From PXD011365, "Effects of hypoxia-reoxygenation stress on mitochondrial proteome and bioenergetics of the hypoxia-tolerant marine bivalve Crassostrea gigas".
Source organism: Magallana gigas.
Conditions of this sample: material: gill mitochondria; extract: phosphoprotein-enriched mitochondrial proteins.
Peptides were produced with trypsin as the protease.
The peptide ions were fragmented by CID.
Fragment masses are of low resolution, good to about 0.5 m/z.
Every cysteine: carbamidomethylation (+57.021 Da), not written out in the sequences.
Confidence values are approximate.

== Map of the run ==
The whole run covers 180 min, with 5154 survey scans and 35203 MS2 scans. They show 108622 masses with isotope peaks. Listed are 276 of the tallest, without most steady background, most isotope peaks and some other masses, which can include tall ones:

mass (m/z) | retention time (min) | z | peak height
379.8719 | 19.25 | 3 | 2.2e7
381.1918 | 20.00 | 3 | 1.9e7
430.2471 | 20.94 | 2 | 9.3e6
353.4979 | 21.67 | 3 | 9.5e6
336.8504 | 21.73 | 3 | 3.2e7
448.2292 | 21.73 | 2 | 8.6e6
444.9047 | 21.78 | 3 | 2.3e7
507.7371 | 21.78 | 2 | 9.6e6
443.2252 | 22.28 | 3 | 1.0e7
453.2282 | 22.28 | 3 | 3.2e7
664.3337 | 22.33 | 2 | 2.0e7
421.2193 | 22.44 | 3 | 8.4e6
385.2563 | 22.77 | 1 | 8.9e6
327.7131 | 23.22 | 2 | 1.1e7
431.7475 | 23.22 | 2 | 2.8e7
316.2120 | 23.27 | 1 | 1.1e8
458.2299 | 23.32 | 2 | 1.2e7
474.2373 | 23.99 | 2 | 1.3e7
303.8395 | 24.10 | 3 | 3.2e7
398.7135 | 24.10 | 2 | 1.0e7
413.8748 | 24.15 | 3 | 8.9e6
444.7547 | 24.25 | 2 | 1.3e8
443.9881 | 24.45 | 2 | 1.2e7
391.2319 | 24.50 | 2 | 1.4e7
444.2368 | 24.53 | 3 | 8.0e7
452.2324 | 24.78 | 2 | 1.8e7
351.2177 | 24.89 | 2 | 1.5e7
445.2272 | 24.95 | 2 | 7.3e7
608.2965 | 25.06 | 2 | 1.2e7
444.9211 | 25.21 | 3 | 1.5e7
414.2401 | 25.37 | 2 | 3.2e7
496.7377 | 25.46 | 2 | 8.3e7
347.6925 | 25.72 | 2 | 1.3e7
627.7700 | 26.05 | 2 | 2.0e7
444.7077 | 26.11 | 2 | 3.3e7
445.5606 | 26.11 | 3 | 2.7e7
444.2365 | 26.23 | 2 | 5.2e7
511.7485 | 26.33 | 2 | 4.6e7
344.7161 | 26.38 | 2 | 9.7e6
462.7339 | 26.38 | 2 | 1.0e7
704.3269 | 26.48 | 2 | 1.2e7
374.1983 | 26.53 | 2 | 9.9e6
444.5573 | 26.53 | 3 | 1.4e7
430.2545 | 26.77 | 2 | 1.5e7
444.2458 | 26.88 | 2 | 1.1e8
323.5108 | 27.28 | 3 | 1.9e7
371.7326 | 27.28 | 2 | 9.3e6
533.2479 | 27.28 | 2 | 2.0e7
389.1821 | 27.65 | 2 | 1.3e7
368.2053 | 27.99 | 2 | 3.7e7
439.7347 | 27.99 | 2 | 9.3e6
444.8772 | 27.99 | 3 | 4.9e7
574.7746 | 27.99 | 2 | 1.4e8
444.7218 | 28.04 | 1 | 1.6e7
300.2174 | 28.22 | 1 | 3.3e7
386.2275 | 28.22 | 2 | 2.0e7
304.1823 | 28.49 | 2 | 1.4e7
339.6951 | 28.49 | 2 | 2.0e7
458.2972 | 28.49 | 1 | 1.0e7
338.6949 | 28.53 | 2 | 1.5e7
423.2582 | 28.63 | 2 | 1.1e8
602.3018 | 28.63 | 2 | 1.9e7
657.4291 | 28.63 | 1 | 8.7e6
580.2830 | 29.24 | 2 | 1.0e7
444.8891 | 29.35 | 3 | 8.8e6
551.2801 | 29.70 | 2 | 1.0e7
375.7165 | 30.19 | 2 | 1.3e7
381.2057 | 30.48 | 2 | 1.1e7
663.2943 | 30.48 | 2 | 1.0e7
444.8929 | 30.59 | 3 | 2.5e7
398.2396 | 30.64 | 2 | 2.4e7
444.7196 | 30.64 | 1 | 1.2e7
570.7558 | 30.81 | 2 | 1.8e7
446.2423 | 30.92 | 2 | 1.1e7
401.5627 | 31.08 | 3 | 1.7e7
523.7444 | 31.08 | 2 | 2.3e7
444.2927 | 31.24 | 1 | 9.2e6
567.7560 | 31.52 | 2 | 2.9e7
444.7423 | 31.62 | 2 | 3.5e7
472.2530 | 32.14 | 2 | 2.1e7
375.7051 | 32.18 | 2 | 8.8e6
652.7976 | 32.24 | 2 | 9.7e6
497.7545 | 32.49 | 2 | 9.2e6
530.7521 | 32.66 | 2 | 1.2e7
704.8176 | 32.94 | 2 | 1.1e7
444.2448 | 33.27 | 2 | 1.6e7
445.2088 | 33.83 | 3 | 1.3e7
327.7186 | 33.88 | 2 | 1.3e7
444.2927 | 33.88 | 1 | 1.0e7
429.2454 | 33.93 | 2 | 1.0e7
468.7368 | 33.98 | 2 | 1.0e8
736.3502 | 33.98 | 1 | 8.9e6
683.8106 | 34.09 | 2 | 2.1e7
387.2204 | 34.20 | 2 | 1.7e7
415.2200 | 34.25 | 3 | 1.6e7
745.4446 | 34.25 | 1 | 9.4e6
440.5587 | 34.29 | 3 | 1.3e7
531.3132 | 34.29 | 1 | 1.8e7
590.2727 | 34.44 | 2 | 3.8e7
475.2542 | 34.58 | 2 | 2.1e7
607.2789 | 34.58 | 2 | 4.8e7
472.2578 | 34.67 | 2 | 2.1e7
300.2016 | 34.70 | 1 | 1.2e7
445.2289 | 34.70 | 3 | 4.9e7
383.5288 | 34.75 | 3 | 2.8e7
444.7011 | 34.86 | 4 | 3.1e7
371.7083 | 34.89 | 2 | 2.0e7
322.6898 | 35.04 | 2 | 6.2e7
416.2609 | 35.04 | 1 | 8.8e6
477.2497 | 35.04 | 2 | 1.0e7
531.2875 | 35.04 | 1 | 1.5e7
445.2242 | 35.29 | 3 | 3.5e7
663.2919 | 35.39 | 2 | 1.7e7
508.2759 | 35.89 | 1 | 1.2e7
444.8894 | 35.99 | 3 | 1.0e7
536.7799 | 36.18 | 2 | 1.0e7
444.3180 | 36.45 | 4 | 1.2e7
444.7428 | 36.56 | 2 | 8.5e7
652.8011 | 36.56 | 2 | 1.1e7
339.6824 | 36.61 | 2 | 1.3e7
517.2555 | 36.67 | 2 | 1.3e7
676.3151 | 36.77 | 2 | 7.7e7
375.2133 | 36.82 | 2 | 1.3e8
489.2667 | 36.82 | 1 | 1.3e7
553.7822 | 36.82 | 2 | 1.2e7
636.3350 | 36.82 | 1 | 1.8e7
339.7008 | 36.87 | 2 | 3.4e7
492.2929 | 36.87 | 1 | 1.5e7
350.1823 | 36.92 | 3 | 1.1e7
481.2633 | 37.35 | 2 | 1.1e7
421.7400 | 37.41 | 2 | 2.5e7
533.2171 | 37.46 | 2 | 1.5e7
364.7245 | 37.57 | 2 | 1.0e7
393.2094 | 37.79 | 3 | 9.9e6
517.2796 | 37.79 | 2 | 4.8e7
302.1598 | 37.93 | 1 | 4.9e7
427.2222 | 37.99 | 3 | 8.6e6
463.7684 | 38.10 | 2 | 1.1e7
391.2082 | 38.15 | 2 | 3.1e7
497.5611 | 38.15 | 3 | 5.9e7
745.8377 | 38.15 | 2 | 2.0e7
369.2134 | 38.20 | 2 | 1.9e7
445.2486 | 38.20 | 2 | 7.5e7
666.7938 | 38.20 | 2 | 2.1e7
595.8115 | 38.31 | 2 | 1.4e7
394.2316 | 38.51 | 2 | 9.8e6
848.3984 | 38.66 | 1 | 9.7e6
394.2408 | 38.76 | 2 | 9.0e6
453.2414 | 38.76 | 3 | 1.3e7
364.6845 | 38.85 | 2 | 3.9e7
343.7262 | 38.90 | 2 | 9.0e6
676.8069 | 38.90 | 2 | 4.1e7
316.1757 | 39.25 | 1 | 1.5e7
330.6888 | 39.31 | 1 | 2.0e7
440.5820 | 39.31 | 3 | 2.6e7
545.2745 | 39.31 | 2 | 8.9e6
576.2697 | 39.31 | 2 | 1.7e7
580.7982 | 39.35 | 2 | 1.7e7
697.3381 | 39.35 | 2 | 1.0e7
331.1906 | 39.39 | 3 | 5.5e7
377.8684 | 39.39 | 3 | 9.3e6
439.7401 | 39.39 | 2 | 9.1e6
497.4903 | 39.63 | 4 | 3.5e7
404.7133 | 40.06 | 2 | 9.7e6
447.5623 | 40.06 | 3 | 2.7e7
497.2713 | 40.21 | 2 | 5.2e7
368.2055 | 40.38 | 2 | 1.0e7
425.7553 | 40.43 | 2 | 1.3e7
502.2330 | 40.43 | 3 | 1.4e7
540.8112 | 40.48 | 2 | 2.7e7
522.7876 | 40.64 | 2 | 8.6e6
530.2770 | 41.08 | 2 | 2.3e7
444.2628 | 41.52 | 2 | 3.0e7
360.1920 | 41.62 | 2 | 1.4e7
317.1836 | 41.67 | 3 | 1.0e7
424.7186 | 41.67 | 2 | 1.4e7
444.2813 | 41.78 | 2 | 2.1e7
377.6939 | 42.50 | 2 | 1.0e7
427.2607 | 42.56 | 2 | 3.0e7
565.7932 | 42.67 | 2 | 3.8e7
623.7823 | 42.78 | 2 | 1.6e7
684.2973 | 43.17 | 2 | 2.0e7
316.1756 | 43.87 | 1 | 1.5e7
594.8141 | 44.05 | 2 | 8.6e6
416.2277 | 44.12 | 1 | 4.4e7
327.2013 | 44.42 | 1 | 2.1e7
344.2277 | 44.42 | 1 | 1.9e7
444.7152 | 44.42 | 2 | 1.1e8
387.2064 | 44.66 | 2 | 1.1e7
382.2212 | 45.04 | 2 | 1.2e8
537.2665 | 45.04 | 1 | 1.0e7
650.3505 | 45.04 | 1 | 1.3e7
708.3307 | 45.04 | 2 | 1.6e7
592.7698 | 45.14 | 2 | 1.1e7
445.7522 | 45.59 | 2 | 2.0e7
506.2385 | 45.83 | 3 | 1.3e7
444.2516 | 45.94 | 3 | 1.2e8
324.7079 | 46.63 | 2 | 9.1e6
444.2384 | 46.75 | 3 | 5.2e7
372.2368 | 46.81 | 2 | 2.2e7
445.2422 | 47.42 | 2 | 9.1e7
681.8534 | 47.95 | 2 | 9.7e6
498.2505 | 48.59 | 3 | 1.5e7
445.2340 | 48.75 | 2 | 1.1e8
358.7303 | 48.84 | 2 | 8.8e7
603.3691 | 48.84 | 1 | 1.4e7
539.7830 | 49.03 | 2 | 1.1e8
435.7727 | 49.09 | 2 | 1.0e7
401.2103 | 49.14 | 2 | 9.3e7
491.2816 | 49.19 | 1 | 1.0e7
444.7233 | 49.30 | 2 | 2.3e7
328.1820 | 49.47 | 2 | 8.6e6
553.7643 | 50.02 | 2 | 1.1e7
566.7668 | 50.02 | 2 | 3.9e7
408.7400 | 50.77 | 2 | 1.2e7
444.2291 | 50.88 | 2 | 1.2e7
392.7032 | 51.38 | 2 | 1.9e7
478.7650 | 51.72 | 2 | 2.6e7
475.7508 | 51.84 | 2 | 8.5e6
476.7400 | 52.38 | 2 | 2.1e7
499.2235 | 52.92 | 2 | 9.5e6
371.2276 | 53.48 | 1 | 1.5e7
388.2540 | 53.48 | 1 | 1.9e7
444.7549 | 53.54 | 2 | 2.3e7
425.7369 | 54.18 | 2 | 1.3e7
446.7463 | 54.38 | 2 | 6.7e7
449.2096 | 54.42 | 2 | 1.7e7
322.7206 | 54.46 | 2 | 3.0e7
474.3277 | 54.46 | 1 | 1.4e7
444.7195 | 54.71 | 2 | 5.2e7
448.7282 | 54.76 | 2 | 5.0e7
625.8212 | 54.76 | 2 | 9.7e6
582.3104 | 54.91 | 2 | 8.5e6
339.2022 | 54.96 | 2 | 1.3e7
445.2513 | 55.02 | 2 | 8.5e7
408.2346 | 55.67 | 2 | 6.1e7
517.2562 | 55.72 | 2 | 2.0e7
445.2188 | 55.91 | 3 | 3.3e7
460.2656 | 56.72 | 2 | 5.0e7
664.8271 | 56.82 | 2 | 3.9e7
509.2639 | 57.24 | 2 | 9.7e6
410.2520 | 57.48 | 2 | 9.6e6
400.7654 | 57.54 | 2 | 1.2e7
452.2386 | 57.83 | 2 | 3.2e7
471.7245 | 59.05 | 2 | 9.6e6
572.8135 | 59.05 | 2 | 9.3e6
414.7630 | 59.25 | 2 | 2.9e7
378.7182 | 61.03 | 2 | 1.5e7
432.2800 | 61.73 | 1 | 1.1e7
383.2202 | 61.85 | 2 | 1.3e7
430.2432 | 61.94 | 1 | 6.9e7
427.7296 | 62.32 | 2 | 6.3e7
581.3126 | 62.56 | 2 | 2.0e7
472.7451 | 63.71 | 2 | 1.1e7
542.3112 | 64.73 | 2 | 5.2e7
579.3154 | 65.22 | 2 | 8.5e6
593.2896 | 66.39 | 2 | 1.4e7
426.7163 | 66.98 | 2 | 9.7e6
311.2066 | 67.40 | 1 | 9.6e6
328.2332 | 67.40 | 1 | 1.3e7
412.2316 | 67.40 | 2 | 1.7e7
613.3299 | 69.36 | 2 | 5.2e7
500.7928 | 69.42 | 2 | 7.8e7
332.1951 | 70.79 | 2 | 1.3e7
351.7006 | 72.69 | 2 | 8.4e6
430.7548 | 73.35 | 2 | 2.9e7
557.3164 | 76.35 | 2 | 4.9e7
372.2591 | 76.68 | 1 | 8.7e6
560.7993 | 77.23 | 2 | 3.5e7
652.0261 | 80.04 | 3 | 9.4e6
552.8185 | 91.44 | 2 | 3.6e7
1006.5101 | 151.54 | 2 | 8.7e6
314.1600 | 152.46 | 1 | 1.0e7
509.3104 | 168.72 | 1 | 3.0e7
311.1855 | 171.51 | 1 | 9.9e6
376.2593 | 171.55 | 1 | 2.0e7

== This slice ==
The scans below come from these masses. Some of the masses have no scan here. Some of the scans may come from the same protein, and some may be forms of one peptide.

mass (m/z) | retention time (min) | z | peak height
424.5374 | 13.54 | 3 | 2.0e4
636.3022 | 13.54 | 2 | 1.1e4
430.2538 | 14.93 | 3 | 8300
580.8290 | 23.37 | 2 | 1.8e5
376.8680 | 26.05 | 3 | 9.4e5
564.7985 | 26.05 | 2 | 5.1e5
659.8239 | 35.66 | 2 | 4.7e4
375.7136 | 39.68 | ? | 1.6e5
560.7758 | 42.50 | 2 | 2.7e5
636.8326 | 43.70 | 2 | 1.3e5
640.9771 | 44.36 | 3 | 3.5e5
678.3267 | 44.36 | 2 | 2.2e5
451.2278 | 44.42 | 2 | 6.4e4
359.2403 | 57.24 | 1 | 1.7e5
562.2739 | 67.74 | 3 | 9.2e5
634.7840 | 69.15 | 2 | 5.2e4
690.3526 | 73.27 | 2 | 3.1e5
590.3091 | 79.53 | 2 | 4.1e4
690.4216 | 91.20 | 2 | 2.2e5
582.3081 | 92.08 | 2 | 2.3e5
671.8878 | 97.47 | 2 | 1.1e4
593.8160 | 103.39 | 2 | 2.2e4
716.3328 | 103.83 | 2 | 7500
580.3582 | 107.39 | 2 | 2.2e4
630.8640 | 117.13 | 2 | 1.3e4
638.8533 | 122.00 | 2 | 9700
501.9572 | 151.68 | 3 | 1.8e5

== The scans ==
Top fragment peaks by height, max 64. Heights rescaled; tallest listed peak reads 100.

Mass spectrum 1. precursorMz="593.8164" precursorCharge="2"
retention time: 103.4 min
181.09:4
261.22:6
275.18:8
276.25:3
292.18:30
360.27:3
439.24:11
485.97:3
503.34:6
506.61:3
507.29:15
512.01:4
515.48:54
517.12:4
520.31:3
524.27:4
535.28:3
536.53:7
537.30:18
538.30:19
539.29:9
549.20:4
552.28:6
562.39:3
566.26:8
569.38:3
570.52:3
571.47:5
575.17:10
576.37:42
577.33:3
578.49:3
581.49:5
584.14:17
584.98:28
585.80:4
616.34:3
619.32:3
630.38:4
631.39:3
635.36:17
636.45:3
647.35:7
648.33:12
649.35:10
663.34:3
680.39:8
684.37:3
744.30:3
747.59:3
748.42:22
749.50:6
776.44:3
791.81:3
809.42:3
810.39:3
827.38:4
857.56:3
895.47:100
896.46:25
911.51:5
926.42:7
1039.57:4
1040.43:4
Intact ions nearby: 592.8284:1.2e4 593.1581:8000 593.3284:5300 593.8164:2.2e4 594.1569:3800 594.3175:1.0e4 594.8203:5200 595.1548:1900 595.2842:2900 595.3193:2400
Top hit: YQFLQFVNK
Probability correct: 99%
Source protein: Arf-GAP domain-containing protein (A0A8W8KC85, Magallana gigas)
Annotation: 261.22: y2+ | 275.18: b2-NH3+ | 292.18: b2+ | 360.27: y3+ | 439.24: b3+ | 507.29: y4+ | 524.27: a4+ | 535.28: b4-NH3+ | 552.28: b4+ | 584.98: prec-H2O++ | 635.36: y5+ | 636.45: y5+ 13C | 663.34: b5-NH3+ | 680.39: b5+ | 748.42: y6+ | 749.50: y6+ 13C | 809.42: b6-H2O+ | 810.39: b6-NH3+ | 827.38: b6+ | 895.47: y7+ | 896.46: y7+ 13C | 926.42: b7+

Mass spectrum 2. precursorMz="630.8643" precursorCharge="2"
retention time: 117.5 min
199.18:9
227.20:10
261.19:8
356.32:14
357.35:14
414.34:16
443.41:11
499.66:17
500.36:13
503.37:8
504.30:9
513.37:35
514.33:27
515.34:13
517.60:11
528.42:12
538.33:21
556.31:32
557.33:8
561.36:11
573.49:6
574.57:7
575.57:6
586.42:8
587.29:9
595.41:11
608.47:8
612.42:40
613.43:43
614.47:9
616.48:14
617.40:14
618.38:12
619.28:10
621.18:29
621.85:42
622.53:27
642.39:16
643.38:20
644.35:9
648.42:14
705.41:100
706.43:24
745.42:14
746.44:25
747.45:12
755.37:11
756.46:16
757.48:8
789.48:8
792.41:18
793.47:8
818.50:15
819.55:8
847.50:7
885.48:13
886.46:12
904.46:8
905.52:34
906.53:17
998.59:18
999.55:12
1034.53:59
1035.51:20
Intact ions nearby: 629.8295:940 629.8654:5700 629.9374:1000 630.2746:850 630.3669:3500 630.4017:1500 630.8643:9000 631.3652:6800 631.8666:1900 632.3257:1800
Top hit: LLESLGSFGPLK
Probability correct: 99%
Source protein: FAM65 N-terminal domain-containing protein (A0A8W8NKI8, Magallana gigas)
Annotation: 199.18: a2+ | 227.20: b2+ | 356.32: b3+ | 357.35: y3+ | 414.34: y4+ | 443.41: b4+ | 528.42: a5+ | 538.33: b5-H2O+ | 556.31: b5+ | 557.33: b5+ 13C | 561.36: y5+ | 574.57: y11++ | 595.41: b6-H2O+ | 613.43: b6+ | 614.47: b6+ 13C | 621.85: prec-H2O++ | 648.42: y6+ | 705.41: y7+ | 706.43: y7+ 13C | 818.50: y8+ | 847.50: b8+ | 904.46: b9+ | 905.52: y9+ | 906.53: y9+ 13C | 1034.53: y10+ | 1035.51: y10+ 13C

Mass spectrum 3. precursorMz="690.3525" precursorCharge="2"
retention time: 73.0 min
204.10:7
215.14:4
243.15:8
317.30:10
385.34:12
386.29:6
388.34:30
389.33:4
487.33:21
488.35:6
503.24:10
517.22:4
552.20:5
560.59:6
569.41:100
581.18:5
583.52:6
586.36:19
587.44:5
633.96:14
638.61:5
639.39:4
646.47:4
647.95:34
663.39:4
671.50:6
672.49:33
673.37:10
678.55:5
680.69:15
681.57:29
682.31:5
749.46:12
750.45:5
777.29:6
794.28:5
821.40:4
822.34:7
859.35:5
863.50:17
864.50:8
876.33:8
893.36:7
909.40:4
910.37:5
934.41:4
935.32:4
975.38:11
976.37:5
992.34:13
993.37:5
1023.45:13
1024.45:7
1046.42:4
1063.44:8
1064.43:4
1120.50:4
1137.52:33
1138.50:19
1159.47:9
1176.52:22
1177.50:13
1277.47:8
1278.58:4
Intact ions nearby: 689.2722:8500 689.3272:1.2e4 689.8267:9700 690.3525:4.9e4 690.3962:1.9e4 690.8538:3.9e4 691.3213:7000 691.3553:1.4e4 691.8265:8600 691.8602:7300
Top hit: LENCNYVVALGK
Probability correct: 99%
Source protein: Plastin-2 (A0A8W8NS22, Magallana gigas)
Annotation: 204.10: y2+ | 215.14: a2+ | 243.15: b2+ | 317.30: y3+ | 388.34: y4+ | 389.33: y4+ 13C | 487.33: y5+ | 488.35: y5+ 13C | 517.22: b4+ | 569.41: y10++ | 586.36: y6+ | 587.44: y6+ 13C | 633.96: y11++ | 681.57: prec-H2O++ | 749.46: y7+ | 750.45: y7+ 13C | 777.29: b6-NH3+ | 794.28: b6+ | 863.50: y8+ | 864.50: y8+ 13C | 876.33: b7-NH3+ | 893.36: b7+ | 975.38: b8-NH3+ | 976.37: b8-NH3+ 13C | 992.34: b8+ | 993.37: b8+ 13C | 1023.45: y9+ | 1024.45: y9+ 13C | 1046.42: b9-NH3+ | 1063.44: b9+ | 1064.43: b9+ 13C | 1120.50: y10-NH3+ | 1137.52: y10+ | 1138.50: y10+ 13C | 1159.47: b10-NH3+ | 1176.52: b10+ | 1177.50: b10+ 13C

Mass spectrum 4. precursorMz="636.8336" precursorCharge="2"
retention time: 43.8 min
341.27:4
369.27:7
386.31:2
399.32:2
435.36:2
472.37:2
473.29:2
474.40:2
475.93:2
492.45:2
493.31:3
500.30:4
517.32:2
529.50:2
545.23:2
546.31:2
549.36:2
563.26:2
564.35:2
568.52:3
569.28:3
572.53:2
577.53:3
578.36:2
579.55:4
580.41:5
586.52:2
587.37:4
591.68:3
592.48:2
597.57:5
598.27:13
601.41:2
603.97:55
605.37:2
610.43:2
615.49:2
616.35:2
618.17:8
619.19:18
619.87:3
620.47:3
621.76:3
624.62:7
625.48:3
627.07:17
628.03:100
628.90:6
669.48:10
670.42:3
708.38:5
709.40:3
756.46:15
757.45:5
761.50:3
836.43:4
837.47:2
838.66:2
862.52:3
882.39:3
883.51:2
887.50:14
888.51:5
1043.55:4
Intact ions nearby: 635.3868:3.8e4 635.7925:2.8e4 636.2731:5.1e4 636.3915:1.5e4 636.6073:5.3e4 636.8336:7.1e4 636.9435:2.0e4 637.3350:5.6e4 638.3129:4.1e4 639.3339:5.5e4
Top hit: QTGVMSPVQTPK
Probability correct: 99%
Source protein: Arf-GAP domain-containing protein (A0A8W8KC85, Magallana gigas)
Annotation: 369.27: b4-NH3+ | 386.31: b4+ | 473.29: y4+ | 500.30: b5-NH3+ | 587.37: b6-NH3+ | 628.03: prec-H2O++ | 669.48: y6+ | 670.42: y6+ 13C | 756.46: y7+ | 757.45: y7+ 13C | 887.50: y8+ | 888.51: y8+ 13C | 1043.55: y10+

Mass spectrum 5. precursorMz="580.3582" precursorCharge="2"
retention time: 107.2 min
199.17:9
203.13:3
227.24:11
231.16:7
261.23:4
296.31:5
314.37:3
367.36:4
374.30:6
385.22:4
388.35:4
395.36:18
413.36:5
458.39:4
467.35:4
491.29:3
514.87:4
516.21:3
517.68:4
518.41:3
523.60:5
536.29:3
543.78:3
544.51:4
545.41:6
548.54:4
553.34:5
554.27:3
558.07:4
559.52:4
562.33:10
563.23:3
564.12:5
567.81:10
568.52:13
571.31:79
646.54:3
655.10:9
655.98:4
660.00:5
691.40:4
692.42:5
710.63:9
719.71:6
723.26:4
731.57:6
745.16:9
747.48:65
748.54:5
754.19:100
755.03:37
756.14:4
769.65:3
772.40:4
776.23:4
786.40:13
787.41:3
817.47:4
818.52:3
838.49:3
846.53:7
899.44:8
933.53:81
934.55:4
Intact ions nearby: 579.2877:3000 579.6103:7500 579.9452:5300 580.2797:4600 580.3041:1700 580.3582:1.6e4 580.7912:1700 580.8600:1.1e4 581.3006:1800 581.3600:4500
Top hit: LLSVPNILYK
Probability correct: 95%
Source protein: Derlin (CGI_10023795, K1R606, Magallana gigas)
Annotation: 199.17: a2+ | 227.24: b2+ | 296.31: b3-H2O+ | 314.37: b3+ | 385.22: a4+ | 395.36: b4-H2O+ | 413.36: b4+ | 518.41: y4-H2O+ | 536.29: y4+ | 571.31: prec-H2O++ | 747.48: y6+ | 748.54: y6+ 13C | 846.53: y7+ | 933.53: y8+ | 934.55: y8+ 13C

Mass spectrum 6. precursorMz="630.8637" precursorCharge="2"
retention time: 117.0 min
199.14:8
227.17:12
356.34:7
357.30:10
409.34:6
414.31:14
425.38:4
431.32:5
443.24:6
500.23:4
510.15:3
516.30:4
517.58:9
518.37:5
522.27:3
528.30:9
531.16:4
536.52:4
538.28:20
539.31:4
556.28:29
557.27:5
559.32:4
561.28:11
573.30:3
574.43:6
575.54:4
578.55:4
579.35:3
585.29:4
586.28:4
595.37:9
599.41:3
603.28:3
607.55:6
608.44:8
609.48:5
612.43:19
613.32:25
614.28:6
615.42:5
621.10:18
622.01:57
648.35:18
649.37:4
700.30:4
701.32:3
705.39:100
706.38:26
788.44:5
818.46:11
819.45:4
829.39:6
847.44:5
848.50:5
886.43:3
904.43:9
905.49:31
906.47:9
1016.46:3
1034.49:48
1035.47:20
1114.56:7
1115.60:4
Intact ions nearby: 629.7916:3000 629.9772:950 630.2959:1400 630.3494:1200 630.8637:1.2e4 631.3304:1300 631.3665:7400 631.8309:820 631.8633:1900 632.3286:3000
Same precursor as scan 2. Shared peaks include scan 2's y4+, y5+, y6+, y7+, y8+, y9+, y10+ and y11++.
Top hit: LLESLGSFGPLK
Probability correct: 99%
Source protein: FAM65 N-terminal domain-containing protein (A0A8W8NKI8, Magallana gigas)
Annotation: 199.14: a2+ | 227.17: b2+ | 356.34: b3+ | 357.30: y3+ | 414.31: y4+ | 443.24: b4+ | 528.30: a5+ | 538.28: b5-H2O+ | 556.28: b5+ | 557.27: b5+ 13C | 561.28: y5+ | 574.43: y11++ | 585.29: a6+ | 595.37: b6-H2O+ | 613.32: b6+ | 614.28: b6+ 13C | 622.01: prec-H2O++ | 648.35: y6+ | 649.37: y6+ 13C | 700.30: b7+ | 705.39: y7+ | 706.38: y7+ 13C | 818.46: y8+ | 829.39: b8-H2O+ | 847.44: b8+ | 886.43: b9-H2O+ | 904.43: b9+ | 905.49: y9+ | 906.47: y9+ 13C | 1016.46: y10-H2O+ | 1034.49: y10+ | 1035.47: y10+ 13C | 1114.56: b11+ | 1115.60: b11+ 13C

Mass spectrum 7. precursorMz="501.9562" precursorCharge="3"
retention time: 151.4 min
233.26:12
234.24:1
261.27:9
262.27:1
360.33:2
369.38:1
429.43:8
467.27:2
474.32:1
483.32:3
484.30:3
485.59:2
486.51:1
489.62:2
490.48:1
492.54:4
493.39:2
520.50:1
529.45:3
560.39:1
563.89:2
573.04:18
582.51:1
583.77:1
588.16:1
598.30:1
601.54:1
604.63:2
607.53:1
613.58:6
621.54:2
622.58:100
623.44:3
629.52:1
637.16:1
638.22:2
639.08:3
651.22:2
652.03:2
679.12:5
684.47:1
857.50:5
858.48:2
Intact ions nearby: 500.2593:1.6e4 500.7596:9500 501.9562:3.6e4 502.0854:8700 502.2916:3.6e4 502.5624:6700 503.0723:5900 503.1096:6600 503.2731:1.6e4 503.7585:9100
Top hit: FLVSSLPSLYHIK
Probability correct: 99%
Source protein: Thioredoxin domain-containing protein (A0A8W8I334, Magallana gigas)
Annotation: 233.26: a2+ | 261.27: b2+ | 529.45: y9++ | 563.89: y10-H2O++ | 573.04: y10++ | 613.58: y11-H2O++ | 622.58: y11++ | 679.12: y12++ | 857.50: y7+ | 858.48: y7+ 13C

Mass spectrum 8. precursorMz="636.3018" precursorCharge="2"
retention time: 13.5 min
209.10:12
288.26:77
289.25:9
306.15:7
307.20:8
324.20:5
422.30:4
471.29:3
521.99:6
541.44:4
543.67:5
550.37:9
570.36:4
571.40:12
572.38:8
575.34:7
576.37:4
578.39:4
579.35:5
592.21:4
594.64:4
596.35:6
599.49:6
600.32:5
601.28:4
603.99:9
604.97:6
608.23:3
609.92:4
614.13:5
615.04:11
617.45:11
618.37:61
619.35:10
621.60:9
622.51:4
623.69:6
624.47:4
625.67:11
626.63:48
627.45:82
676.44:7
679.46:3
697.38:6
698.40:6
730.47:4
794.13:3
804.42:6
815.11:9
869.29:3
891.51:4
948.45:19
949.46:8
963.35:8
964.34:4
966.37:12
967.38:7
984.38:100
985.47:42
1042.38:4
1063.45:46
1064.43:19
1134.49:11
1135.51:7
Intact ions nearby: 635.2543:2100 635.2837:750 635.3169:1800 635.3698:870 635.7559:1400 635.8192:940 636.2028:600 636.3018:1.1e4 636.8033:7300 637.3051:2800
Top hit: HAN[Deamidated]GSQTTADIR
Probability correct: 99%
Source protein: Succinate dehydrogenase [ubiquinone] flavoprotein subunit, mitochondrial (CGI_10022522, K1R115, Magallana gigas)
Annotation: 209.10: b2+ | 288.26: y2+ | 306.15: b3-H2O+ | 307.20: b3-NH3+ | 324.20: b3+ | 575.34: y5+ | 596.35: b6+ | 627.45: prec-H2O++ | 676.44: y6+ | 697.38: b7+ | 804.42: y7+ | 869.29: b9+ | 891.51: y8+ | 948.45: y9+ | 949.46: y9+ 13C | 966.37: b10-H2O+ | 984.38: b10+ | 985.47: b10+ 13C | 1063.45: y10+ | 1064.43: y10+ 13C | 1134.49: y11+ | 1135.51: y11+ 13C

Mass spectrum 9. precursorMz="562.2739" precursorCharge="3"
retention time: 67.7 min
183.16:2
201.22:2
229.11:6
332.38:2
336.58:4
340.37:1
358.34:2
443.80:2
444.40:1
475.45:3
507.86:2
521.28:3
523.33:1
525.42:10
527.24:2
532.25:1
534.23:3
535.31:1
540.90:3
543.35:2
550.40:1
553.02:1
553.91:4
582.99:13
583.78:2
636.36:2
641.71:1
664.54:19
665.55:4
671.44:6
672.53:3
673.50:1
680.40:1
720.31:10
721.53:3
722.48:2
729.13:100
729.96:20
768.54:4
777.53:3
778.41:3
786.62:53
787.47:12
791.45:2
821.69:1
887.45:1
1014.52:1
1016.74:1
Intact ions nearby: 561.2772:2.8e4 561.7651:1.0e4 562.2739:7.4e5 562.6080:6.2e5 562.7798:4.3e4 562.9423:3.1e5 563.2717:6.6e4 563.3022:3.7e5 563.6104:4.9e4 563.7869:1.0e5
Top hit: LDEYDYSKPLEGQK
Probability correct: 99%
Source protein: Succinate dehydrogenase [ubiquinone] flavoprotein subunit, mitochondrial (CGI_10022522, K1R115, Magallana gigas)
Annotation: 229.11: b2+ | 336.58: y6++ | 521.28: b4+ | 525.42: y9++ | 582.99: y10++ | 664.54: y11++ | 671.44: y6+ | 672.53: y6+ 13C | 720.31: y12-H2O++ or y12-NH3++ | 729.13: y12++ | 777.53: y13-H2O++ | 786.62: y13++

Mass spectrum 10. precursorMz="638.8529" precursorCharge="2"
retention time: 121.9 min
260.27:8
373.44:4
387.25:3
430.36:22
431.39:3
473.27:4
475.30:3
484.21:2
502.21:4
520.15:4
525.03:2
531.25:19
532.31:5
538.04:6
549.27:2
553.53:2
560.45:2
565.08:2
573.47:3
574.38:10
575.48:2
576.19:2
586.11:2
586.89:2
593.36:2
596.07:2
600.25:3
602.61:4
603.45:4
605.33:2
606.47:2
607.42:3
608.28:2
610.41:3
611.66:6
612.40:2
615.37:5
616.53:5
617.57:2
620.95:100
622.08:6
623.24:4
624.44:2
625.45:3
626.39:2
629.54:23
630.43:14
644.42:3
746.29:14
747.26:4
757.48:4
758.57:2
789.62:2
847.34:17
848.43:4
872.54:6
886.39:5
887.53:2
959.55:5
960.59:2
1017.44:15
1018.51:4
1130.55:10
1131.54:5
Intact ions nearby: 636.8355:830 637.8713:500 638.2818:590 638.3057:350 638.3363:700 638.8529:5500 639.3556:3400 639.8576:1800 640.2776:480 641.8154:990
Top hit: [Acetyl]-STSSDLITGIIK
Probability correct: 99%
Source protein: Peroxisomal membrane protein 11B (CGI_10013395, K1Q1M9, Magallana gigas)
Annotation: 260.27: y2+ | 387.25: b4-H2O+ | 430.36: y4+ | 431.39: y4+ 13C | 502.21: b5-H2O+ | 520.15: b5+ | 531.25: y5+ | 532.31: y5+ 13C | 574.38: y11++ | 629.54: prec-H2O++ | 644.42: y6+ | 746.29: b7+ | 747.26: b7+ 13C | 757.48: y7+ | 758.57: y7+ 13C | 847.34: b8+ | 848.43: b8+ 13C | 872.54: y8+ | 886.39: b9-H2O+ | 887.53: b9-H2O+ 13C | 959.55: y9+ | 960.59: y9+ 13C | 1017.44: b10+ | 1018.51: b10+ 13C | 1130.55: b11+ | 1131.54: b11+ 13C

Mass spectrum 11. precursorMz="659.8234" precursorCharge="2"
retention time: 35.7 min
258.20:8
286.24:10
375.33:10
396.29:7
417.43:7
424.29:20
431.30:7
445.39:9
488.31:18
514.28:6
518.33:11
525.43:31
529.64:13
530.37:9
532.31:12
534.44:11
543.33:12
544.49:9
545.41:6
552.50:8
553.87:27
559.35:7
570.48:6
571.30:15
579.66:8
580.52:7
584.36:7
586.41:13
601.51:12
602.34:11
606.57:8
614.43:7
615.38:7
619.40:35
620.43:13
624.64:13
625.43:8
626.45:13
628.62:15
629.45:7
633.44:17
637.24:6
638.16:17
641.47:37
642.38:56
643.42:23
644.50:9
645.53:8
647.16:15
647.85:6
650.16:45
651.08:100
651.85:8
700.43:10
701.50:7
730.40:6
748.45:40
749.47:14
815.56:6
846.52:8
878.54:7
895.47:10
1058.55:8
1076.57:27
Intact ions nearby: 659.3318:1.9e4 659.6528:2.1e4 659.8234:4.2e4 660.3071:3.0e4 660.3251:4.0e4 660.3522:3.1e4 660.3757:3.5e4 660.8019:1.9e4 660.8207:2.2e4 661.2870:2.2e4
Top hit: [Gln->pyro-Glu]-QTGPGFETTNKR
Probability correct: 99%
Source protein: Uncharacterized protein (A0A8W8K3S2, Magallana gigas)
Annotation: 286.24: y2-NH3+ | 396.29: a5+ | 417.43: y3+ | 424.29: b5+ | 518.33: y4+ | 525.43: y9++ | 553.87: y10++ | 571.30: b6+ | 619.40: y5+ | 620.43: y5+ 13C | 651.08: prec-H2O++ | 700.43: b7+ | 730.40: y6-H2O+ | 748.45: y6+ | 749.47: y6+ 13C | 878.54: y7-NH3+ | 895.47: y7+

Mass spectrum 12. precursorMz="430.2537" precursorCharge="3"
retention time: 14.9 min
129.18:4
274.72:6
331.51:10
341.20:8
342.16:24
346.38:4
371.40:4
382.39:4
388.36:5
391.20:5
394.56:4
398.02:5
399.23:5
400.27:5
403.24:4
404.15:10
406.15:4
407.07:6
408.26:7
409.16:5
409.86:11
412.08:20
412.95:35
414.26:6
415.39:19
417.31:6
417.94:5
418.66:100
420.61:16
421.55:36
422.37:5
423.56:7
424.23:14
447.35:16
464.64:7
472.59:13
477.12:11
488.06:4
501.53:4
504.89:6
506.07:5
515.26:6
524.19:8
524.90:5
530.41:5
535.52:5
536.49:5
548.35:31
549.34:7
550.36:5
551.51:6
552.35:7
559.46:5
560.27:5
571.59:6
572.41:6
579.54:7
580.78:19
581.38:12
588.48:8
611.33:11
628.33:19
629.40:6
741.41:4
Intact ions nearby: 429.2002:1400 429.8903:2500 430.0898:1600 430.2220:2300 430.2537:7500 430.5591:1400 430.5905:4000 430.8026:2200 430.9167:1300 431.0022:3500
Top hit: KIEQELTTAKK
Probability correct: 99%
Source protein: Charged multivesicular body protein 4b (A0A8W8KIV7, Magallana gigas)
Annotation: 274.72: y5++ | 331.51: y6++ | 346.38: y3+ | 412.95: b7-H2O++ | 421.55: b7++ | 424.23: prec-H2O+++ | 447.35: y4+ | 472.59: b8++ | 548.35: y5+ | 549.34: y5+ 13C | 580.78: y10++ | 611.33: b5-NH3+ | 628.33: b5+ | 629.40: b5+ 13C | 741.41: b6+

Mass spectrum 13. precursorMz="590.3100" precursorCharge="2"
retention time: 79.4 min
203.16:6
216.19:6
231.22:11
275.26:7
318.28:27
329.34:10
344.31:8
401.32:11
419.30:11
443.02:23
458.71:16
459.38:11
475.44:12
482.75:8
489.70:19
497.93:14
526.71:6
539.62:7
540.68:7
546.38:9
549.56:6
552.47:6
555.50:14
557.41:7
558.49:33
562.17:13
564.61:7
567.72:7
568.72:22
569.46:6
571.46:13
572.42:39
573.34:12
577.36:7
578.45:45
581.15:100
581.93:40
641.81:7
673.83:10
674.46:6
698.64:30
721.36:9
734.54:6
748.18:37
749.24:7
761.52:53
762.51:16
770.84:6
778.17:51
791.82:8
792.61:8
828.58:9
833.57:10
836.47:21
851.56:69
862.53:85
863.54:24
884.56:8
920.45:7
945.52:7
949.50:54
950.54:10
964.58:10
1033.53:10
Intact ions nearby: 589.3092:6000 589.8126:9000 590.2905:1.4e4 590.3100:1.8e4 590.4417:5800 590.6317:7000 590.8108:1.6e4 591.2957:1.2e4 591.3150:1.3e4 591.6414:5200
Top hit: M[Oxidation]GITPFQELK
Probability correct: 85%
Source protein: Tumor protein D54 (CGI_10024680, K1R5P2, Magallana gigas)
Annotation: 318.28: b3+ | 401.32: b4-H2O+ | 419.30: b4+ | 581.15: prec-H2O++ | 761.52: y6+ | 762.51: y6+ 13C | 862.53: y7+ | 863.54: y7+ 13C | 920.45: b8+ | 1033.53: b9+

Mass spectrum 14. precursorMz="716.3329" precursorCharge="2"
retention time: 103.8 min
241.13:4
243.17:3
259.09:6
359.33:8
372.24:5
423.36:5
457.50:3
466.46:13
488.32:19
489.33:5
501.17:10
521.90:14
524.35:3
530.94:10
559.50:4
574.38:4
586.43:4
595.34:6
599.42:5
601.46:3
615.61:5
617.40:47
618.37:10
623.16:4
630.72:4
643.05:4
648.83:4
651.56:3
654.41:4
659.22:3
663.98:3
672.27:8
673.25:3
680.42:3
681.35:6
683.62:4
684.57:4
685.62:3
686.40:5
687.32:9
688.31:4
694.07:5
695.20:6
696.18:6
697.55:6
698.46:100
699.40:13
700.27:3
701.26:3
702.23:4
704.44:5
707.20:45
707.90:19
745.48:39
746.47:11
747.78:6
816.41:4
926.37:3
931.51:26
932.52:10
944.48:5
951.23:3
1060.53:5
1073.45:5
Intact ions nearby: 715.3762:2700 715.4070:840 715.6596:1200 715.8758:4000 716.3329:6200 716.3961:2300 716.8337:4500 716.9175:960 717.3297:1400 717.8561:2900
Top hit: [Gln->pyro-Glu]-QMEEWKEELAR
Probability correct: 99%
Source protein: Tumor protein D54 (CGI_10024680, K1R5P2, Magallana gigas)
Annotation: 243.17: b2+ | 359.33: y3+ | 372.24: b3+ | 466.46: y7++ | 488.32: y4+ | 489.33: y4+ 13C | 501.17: b4+ | 521.90: y8-H2O++ | 530.94: y8++ | 595.34: y9++ | 599.42: y5-H2O+ | 617.40: y5+ | 618.37: y5+ 13C | 687.32: b5+ | 688.31: b5+ 13C | 707.20: prec-H2O++ | 745.48: y6+ | 746.47: y6+ 13C | 926.37: b7-H2O+ | 931.51: y7+ | 932.52: y7+ 13C | 944.48: b7+ | 1060.53: y8+ | 1073.45: b8+

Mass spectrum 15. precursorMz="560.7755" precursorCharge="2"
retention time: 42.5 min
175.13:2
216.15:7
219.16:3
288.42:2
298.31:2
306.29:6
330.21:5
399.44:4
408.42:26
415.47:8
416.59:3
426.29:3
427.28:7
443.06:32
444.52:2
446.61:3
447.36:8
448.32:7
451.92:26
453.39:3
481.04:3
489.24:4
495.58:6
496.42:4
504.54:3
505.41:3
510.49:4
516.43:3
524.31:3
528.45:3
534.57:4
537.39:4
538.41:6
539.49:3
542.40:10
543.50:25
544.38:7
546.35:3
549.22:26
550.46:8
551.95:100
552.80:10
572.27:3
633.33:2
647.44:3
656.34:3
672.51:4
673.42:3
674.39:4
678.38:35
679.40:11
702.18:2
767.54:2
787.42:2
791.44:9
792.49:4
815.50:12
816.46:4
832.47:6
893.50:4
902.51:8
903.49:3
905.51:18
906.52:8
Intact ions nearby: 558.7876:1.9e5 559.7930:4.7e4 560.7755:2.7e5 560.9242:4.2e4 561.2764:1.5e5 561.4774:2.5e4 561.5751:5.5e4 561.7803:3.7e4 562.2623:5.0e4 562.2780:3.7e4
Top hit: TNNLETCLR
Probability correct: 99%
Source protein: Arf-GAP domain-containing protein (A0A8W8KC85, Magallana gigas)
Annotation: 175.13: y1+ | 216.15: b2+ | 330.21: b3+ | 426.29: b4-NH3+ | 448.32: y3+ | 549.22: y4+ | 551.95: prec-H2O++ | 572.27: b5+ | 656.34: b6-NH3+ | 678.38: y5+ | 679.40: y5+ 13C | 791.44: y6+ | 792.49: y6+ 13C | 815.50: b7-H2O+ | 905.51: y7+ | 906.52: y7+ 13C

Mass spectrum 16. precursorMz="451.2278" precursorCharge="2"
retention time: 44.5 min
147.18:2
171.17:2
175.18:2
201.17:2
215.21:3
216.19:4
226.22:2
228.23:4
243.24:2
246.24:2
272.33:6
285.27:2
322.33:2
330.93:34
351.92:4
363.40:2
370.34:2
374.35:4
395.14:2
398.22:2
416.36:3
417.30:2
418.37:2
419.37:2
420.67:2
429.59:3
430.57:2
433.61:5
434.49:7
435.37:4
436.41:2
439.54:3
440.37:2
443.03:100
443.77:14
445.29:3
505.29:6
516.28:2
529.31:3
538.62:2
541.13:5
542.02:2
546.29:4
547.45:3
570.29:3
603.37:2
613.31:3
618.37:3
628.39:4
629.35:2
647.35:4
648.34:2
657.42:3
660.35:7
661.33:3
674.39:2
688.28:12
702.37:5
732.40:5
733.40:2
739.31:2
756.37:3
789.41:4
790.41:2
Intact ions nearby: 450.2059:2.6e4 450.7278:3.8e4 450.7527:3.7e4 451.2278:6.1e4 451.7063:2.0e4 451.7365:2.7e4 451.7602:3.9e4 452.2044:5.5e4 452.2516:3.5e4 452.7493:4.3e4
Top hit: no peptide assigned

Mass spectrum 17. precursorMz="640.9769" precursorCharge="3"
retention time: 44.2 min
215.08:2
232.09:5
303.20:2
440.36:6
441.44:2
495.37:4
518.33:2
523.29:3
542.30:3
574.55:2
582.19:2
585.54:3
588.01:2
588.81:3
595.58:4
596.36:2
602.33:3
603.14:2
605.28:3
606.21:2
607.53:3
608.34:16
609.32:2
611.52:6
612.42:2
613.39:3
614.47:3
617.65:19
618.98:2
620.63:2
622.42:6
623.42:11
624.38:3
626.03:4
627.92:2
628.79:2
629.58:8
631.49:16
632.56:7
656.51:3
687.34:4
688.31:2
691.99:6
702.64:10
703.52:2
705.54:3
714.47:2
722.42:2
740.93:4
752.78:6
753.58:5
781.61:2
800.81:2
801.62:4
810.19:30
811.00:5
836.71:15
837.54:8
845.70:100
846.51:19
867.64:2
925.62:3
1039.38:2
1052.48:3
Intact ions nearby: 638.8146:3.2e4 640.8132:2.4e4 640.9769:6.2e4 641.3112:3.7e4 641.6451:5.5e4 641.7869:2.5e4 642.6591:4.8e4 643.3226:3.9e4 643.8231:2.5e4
Top hit: ACANTITAE[Methyl]CKPGDTIGK
Probability correct: 40%
Also possible: ACANTITAECK[Methyl]PGDTIGK - 30%; ACANTITAECKPGD[Methyl]TIGK - 15%
Source protein: Succinate dehydrogenase [ubiquinone] flavoprotein subunit, mitochondrial (CGI_10022522, K1R115, Magallana gigas)
Annotation, assuming the first: 232.09: b2+ | 303.20: b3+ | 518.33: b5+ | 595.58: y11++ | 617.65: b11++ or y17+++ | 631.49: b6+ | 632.56: b6+ 13C | 687.34: y7+ | 688.31: y7+ 13C | 702.64: y13++ | 810.19: y15++ | 836.71: y16-H2O++ | 845.70: y16++ | 925.62: y17++

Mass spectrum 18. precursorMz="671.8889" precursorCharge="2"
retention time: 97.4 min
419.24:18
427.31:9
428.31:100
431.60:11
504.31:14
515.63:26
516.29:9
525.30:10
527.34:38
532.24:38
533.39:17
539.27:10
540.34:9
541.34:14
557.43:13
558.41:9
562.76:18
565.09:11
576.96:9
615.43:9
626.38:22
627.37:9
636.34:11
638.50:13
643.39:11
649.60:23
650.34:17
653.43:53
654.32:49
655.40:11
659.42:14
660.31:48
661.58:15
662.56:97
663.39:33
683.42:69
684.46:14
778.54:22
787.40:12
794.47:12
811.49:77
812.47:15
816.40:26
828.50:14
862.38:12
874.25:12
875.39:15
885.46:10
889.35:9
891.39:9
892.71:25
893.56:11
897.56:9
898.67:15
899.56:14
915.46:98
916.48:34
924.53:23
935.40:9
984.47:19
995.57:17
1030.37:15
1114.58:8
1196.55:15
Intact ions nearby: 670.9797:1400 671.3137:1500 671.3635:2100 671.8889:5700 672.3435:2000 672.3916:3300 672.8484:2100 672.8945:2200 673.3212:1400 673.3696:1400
Top hit: FAEAIQGVVPLAK
Probability correct: 99%
Source protein: Selenoprotein O (A0A8W8N1J7, Magallana gigas)
Annotation: 419.24: b4+ | 428.31: y4+ | 504.31: a5+ | 527.34: y5+ | 532.24: b5+ | 533.39: b5+ 13C | 626.38: y6+ | 627.37: y6+ 13C | 660.31: b6+ | 662.56: prec-H2O++ | 683.42: y7+ | 684.46: y7+ 13C | 794.47: y8-NH3+ | 811.49: y8+ | 812.47: y8+ 13C | 816.40: b8+ | 915.46: b9+ | 916.48: b9+ 13C | 924.53: y9+ | 995.57: y10+ | 1196.55: b12+

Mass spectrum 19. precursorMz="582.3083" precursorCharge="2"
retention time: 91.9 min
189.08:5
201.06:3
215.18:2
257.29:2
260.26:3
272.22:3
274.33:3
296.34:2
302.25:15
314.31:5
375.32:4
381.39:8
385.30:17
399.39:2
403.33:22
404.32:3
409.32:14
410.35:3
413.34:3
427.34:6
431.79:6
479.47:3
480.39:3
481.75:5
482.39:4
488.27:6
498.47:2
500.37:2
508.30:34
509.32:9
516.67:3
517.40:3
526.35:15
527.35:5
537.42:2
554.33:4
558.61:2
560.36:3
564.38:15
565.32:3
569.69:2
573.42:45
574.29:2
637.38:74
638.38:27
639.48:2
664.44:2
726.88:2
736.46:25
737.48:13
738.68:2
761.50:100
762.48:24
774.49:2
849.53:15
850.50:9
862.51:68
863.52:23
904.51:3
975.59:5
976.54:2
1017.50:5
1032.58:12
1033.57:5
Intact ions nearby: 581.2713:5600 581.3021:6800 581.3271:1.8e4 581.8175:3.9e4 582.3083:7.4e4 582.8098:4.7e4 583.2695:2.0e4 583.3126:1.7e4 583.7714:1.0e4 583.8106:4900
Relative to scan 13, the neutral mass is about 16.00 Da lighter. Shared peaks include scan 13's y6+ and y7+. Moved by the same mass: scan 13's b3+ to 302.25, b4+ to 403.33, b8+ to 904.51, b9+ to 1017.50.
Top hit: MGITPFQELK
Probability correct: 99%
Source protein: Tumor protein D54 (CGI_10024680, K1R5P2, Magallana gigas)
Annotation: 189.08: b2+ | 260.26: y2+ | 274.33: a3+ | 302.25: b3+ | 375.32: a4+ | 381.39: y6++ | 385.30: b4-H2O+ | 403.33: b4+ | 404.32: b4+ 13C | 431.79: y7++ | 482.39: b5-H2O+ | 517.40: y4+ | 573.42: prec-H2O++ | 664.44: y5+ | 761.50: y6+ | 762.48: y6+ 13C | 862.51: y7+ | 863.52: y7+ 13C | 904.51: b8+ | 975.59: y8+ | 976.54: y8+ 13C | 1017.50: b9+ | 1032.58: y9+ | 1033.57: y9+ 13C

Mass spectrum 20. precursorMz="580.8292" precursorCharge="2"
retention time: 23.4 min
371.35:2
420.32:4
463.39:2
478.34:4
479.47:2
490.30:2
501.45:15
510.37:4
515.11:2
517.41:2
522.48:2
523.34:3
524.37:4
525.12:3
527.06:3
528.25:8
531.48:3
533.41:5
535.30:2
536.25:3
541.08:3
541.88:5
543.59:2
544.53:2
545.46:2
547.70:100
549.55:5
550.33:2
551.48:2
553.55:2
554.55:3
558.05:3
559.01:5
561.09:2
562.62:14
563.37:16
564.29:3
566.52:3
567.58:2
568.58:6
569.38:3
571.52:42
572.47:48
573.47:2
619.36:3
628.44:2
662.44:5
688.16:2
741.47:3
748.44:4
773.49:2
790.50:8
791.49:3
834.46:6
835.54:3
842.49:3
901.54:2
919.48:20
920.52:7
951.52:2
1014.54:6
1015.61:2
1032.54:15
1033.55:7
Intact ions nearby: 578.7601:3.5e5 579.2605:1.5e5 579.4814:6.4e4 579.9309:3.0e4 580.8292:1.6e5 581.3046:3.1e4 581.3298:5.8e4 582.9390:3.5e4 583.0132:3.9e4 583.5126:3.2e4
Compared with scan 12, this peptide measures about 128.10 Da lighter. The peaks in common include that scan's b5+ and b6+. Moved by the same mass: that scan's y5+ to 420.32 (y4+ here).
Top hit: KIEQELTTAK
Probability correct: 99%
Source protein: Charged multivesicular body protein 4b (A0A8W8KIV7, Magallana gigas)
Annotation: 371.35: b3+ | 420.32: y4+ | 533.41: y5+ | 571.52: prec-H2O++ | 628.44: b5+ | 662.44: y6+ | 741.47: b6+ | 773.49: y7-NH3+ | 790.50: y7+ | 791.49: y7+ 13C | 842.49: b7+ | 901.54: y8-H2O+ | 919.48: y8+ | 920.52: y8+ 13C | 1032.54: y9+ | 1033.55: y9+ 13C

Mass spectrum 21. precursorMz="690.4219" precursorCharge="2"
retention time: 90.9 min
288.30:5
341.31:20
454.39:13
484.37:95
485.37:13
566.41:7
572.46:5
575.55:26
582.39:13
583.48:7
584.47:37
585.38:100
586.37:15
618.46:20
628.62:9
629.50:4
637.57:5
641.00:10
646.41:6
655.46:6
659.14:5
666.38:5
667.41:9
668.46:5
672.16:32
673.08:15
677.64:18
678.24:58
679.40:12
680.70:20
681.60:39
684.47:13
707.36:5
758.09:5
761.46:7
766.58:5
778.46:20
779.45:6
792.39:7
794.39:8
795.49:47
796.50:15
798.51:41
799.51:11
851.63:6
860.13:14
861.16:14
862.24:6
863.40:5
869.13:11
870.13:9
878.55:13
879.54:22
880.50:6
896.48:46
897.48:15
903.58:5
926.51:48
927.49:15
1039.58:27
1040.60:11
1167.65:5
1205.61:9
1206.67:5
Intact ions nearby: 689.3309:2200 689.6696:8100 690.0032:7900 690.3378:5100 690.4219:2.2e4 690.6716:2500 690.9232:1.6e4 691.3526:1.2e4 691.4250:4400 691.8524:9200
Top hit: VLQIQNVTPVLR
Probability correct: 99%
Source protein: Cyclin-like domain-containing protein (A0A8W8KX17, Magallana gigas)
Annotation: 288.30: y2+ | 341.31: b3+ | 454.39: b4+ | 484.37: y4+ | 485.37: y4+ 13C | 575.55: y10-H2O++ | 582.39: b5+ | 584.47: y10++ | 585.38: y5+ | 586.37: y5+ 13C | 641.00: y11++ | 666.38: y6-H2O+ | 667.41: y6-NH3+ | 681.60: prec-H2O++ | 684.47: y6+ | 778.46: b7-NH3+ | 779.45: b7-NH3+ 13C | 795.49: b7+ | 796.50: b7+ 13C | 798.51: y7+ | 799.51: y7+ 13C | 878.55: b8-H2O+ | 879.54: b8-NH3+ | 880.50: b8-NH3+ 13C | 896.48: b8+ | 897.48: b8+ 13C | 926.51: y8+ | 927.49: y8+ 13C | 1039.58: y9+ | 1040.60: y9+ 13C | 1167.65: y10+ | 1205.61: b11+ | 1206.67: b11+ 13C

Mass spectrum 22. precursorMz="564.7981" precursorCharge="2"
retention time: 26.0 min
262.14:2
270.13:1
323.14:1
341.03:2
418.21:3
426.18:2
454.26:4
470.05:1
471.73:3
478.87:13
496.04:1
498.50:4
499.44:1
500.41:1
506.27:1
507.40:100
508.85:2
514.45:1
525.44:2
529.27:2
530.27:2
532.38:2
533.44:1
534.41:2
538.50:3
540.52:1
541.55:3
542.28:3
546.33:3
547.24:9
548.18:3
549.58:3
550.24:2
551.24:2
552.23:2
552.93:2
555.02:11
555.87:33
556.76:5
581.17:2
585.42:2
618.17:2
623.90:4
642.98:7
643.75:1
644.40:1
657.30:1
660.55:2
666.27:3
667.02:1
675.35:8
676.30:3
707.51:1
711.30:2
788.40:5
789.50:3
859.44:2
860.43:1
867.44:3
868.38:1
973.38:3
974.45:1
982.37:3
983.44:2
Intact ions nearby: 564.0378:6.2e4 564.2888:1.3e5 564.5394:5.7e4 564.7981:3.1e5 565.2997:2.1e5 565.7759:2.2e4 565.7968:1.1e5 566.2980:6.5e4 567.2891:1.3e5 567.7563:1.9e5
Top hit: DGPALKEGVDK
Probability correct: 99%
Source protein: Succinate dehydrogenase [ubiquinone] flavoprotein subunit, mitochondrial (CGI_10022522, K1R115, Magallana gigas)
Annotation: 262.14: y2+ | 341.03: b4+ | 418.21: y4+ | 454.26: b5+ | 478.87: y9++ | 507.40: y10++ | 530.27: y5-NH3+ | 547.24: y5+ | 548.18: y5+ 13C | 555.87: prec-H2O++ | 675.35: y6+ | 676.30: y6+ 13C | 788.40: y7+ | 789.50: y7+ 13C | 859.44: y8+ | 860.43: y8+ 13C | 867.44: b9+ | 868.38: b9+ 13C | 982.37: b10+ | 983.44: b10+ 13C

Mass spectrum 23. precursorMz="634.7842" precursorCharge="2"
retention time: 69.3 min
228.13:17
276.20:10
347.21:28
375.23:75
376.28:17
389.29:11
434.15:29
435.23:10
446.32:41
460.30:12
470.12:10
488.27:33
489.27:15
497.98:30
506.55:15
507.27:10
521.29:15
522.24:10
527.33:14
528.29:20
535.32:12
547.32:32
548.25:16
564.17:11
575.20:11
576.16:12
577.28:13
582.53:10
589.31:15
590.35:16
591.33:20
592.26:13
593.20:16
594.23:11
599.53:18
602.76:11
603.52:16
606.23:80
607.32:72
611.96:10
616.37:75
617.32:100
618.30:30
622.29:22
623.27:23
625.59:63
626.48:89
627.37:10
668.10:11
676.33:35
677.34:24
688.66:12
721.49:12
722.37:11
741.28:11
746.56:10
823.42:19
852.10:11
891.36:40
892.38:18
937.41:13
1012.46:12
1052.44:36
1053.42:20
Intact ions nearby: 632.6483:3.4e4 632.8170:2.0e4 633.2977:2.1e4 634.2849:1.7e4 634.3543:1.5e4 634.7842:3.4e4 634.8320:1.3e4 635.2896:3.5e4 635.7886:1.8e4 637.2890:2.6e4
Top hit: SEDNFESALEK
Probability correct: 99%
Source protein: Tumor protein D54 (CGI_10024680, K1R5P2, Magallana gigas)
Annotation: 276.20: y2+ | 389.29: y3+ | 446.32: b4+ | 460.30: y4+ | 547.32: y5+ | 548.25: y5+ 13C | 575.20: b5-H2O+ | 576.16: b5-NH3+ | 591.33: y10++ | 593.20: b5+ | 625.59: prec-H2O++ | 676.33: y6+ | 823.42: y7+ | 937.41: y8+ | 1052.44: y9+ | 1053.42: y9+ 13C

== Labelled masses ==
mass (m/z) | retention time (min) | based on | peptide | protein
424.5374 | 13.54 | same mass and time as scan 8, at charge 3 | HAN[Deamidated]GSQTTADIR | Succinate dehydrogenase [ubiquinone] flavoprotein subunit, mitochondrial (K1R115)
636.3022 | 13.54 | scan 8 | HAN[Deamidated]GSQTTADIR | Succinate dehydrogenase [ubiquinone] flavoprotein subunit, mitochondrial (K1R115)
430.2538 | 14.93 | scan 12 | KIEQELTTAKK | Charged multivesicular body protein 4b (A0A8W8KIV7)
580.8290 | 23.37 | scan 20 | KIEQELTTAK | Charged multivesicular body protein 4b (A0A8W8KIV7)
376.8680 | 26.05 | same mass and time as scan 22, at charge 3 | DGPALKEGVDK | Succinate dehydrogenase [ubiquinone] flavoprotein subunit, mitochondrial (K1R115)
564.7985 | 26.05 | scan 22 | DGPALKEGVDK | Succinate dehydrogenase [ubiquinone] flavoprotein subunit, mitochondrial (K1R115)
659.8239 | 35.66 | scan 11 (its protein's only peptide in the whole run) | [Gln->pyro-Glu]-QTGPGFETTNKR | Uncharacterized protein (A0A8W8K3S2) (rests on one peptide)
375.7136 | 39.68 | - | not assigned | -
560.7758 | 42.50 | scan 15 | TNNLETCLR | Arf-GAP domain-containing protein (A0A8W8KC85)
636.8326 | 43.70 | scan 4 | QTGVMSPVQTPK | Arf-GAP domain-containing protein (A0A8W8KC85)
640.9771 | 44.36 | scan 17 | ACANTITAE[Methyl]CKPGDTIGK (site uncertain) | Succinate dehydrogenase [ubiquinone] flavoprotein subunit, mitochondrial (K1R115)
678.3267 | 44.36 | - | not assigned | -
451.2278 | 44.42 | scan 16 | not assigned | -
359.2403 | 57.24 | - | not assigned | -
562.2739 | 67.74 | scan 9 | LDEYDYSKPLEGQK | Succinate dehydrogenase [ubiquinone] flavoprotein subunit, mitochondrial (K1R115)
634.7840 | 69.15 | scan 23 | SEDNFESALEK | Tumor protein D54 (K1R5P2)
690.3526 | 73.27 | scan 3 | LENCNYVVALGK | Plastin-2 (A0A8W8NS22)
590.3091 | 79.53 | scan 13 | M[Oxidation]GITPFQELK | Tumor protein D54 (K1R5P2)
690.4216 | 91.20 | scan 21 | VLQIQNVTPVLR | Cyclin-like domain-containing protein (A0A8W8KX17)
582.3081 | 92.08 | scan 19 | MGITPFQELK | Tumor protein D54 (K1R5P2)
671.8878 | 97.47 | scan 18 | FAEAIQGVVPLAK | Selenoprotein O (A0A8W8N1J7)
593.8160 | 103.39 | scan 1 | YQFLQFVNK | Arf-GAP domain-containing protein (A0A8W8KC85)
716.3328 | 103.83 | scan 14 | [Gln->pyro-Glu]-QMEEWKEELAR | Tumor protein D54 (K1R5P2)
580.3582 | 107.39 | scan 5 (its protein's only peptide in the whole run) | LLSVPNILYK | Derlin (K1R606) (rests on one peptide)
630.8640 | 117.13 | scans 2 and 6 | LLESLGSFGPLK | FAM65 N-terminal domain-containing protein (A0A8W8NKI8)
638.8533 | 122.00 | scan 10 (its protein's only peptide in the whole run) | [Acetyl]-STSSDLITGIIK | Peroxisomal membrane protein 11B (K1Q1M9) (rests on one peptide)
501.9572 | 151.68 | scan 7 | FLVSSLPSLYHIK | Thioredoxin domain-containing protein (A0A8W8I334)

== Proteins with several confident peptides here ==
- Scans 1, 4 and 15: 3 peptides of Arf-GAP domain-containing protein (A0A8W8KC85, Magallana gigas). These scans cover residues 144-152, 174-182 and 388-399 of its 833 residues.
- Scans 8, 9, 17 and 22: 4 peptides of Succinate dehydrogenase [ubiquinone] flavoprotein subunit, mitochondrial (CGI_10022522, K1R115, Magallana gigas). These scans cover residues 598-615, 633-644, 660-670 and 733-746 of its 771 residues.
- Scans 12 and 20: 2 peptides of Charged multivesicular body protein 4b (A0A8W8KIV7, Magallana gigas). These scans cover residues 44-54 of its 225 residues.
- Scans 13, 14, 19 and 23: 3 peptides of Tumor protein D54 (CGI_10024680, K1R5P2, Magallana gigas). These scans cover residues 83-93, 119-128 and 245-255 of its 280 residues.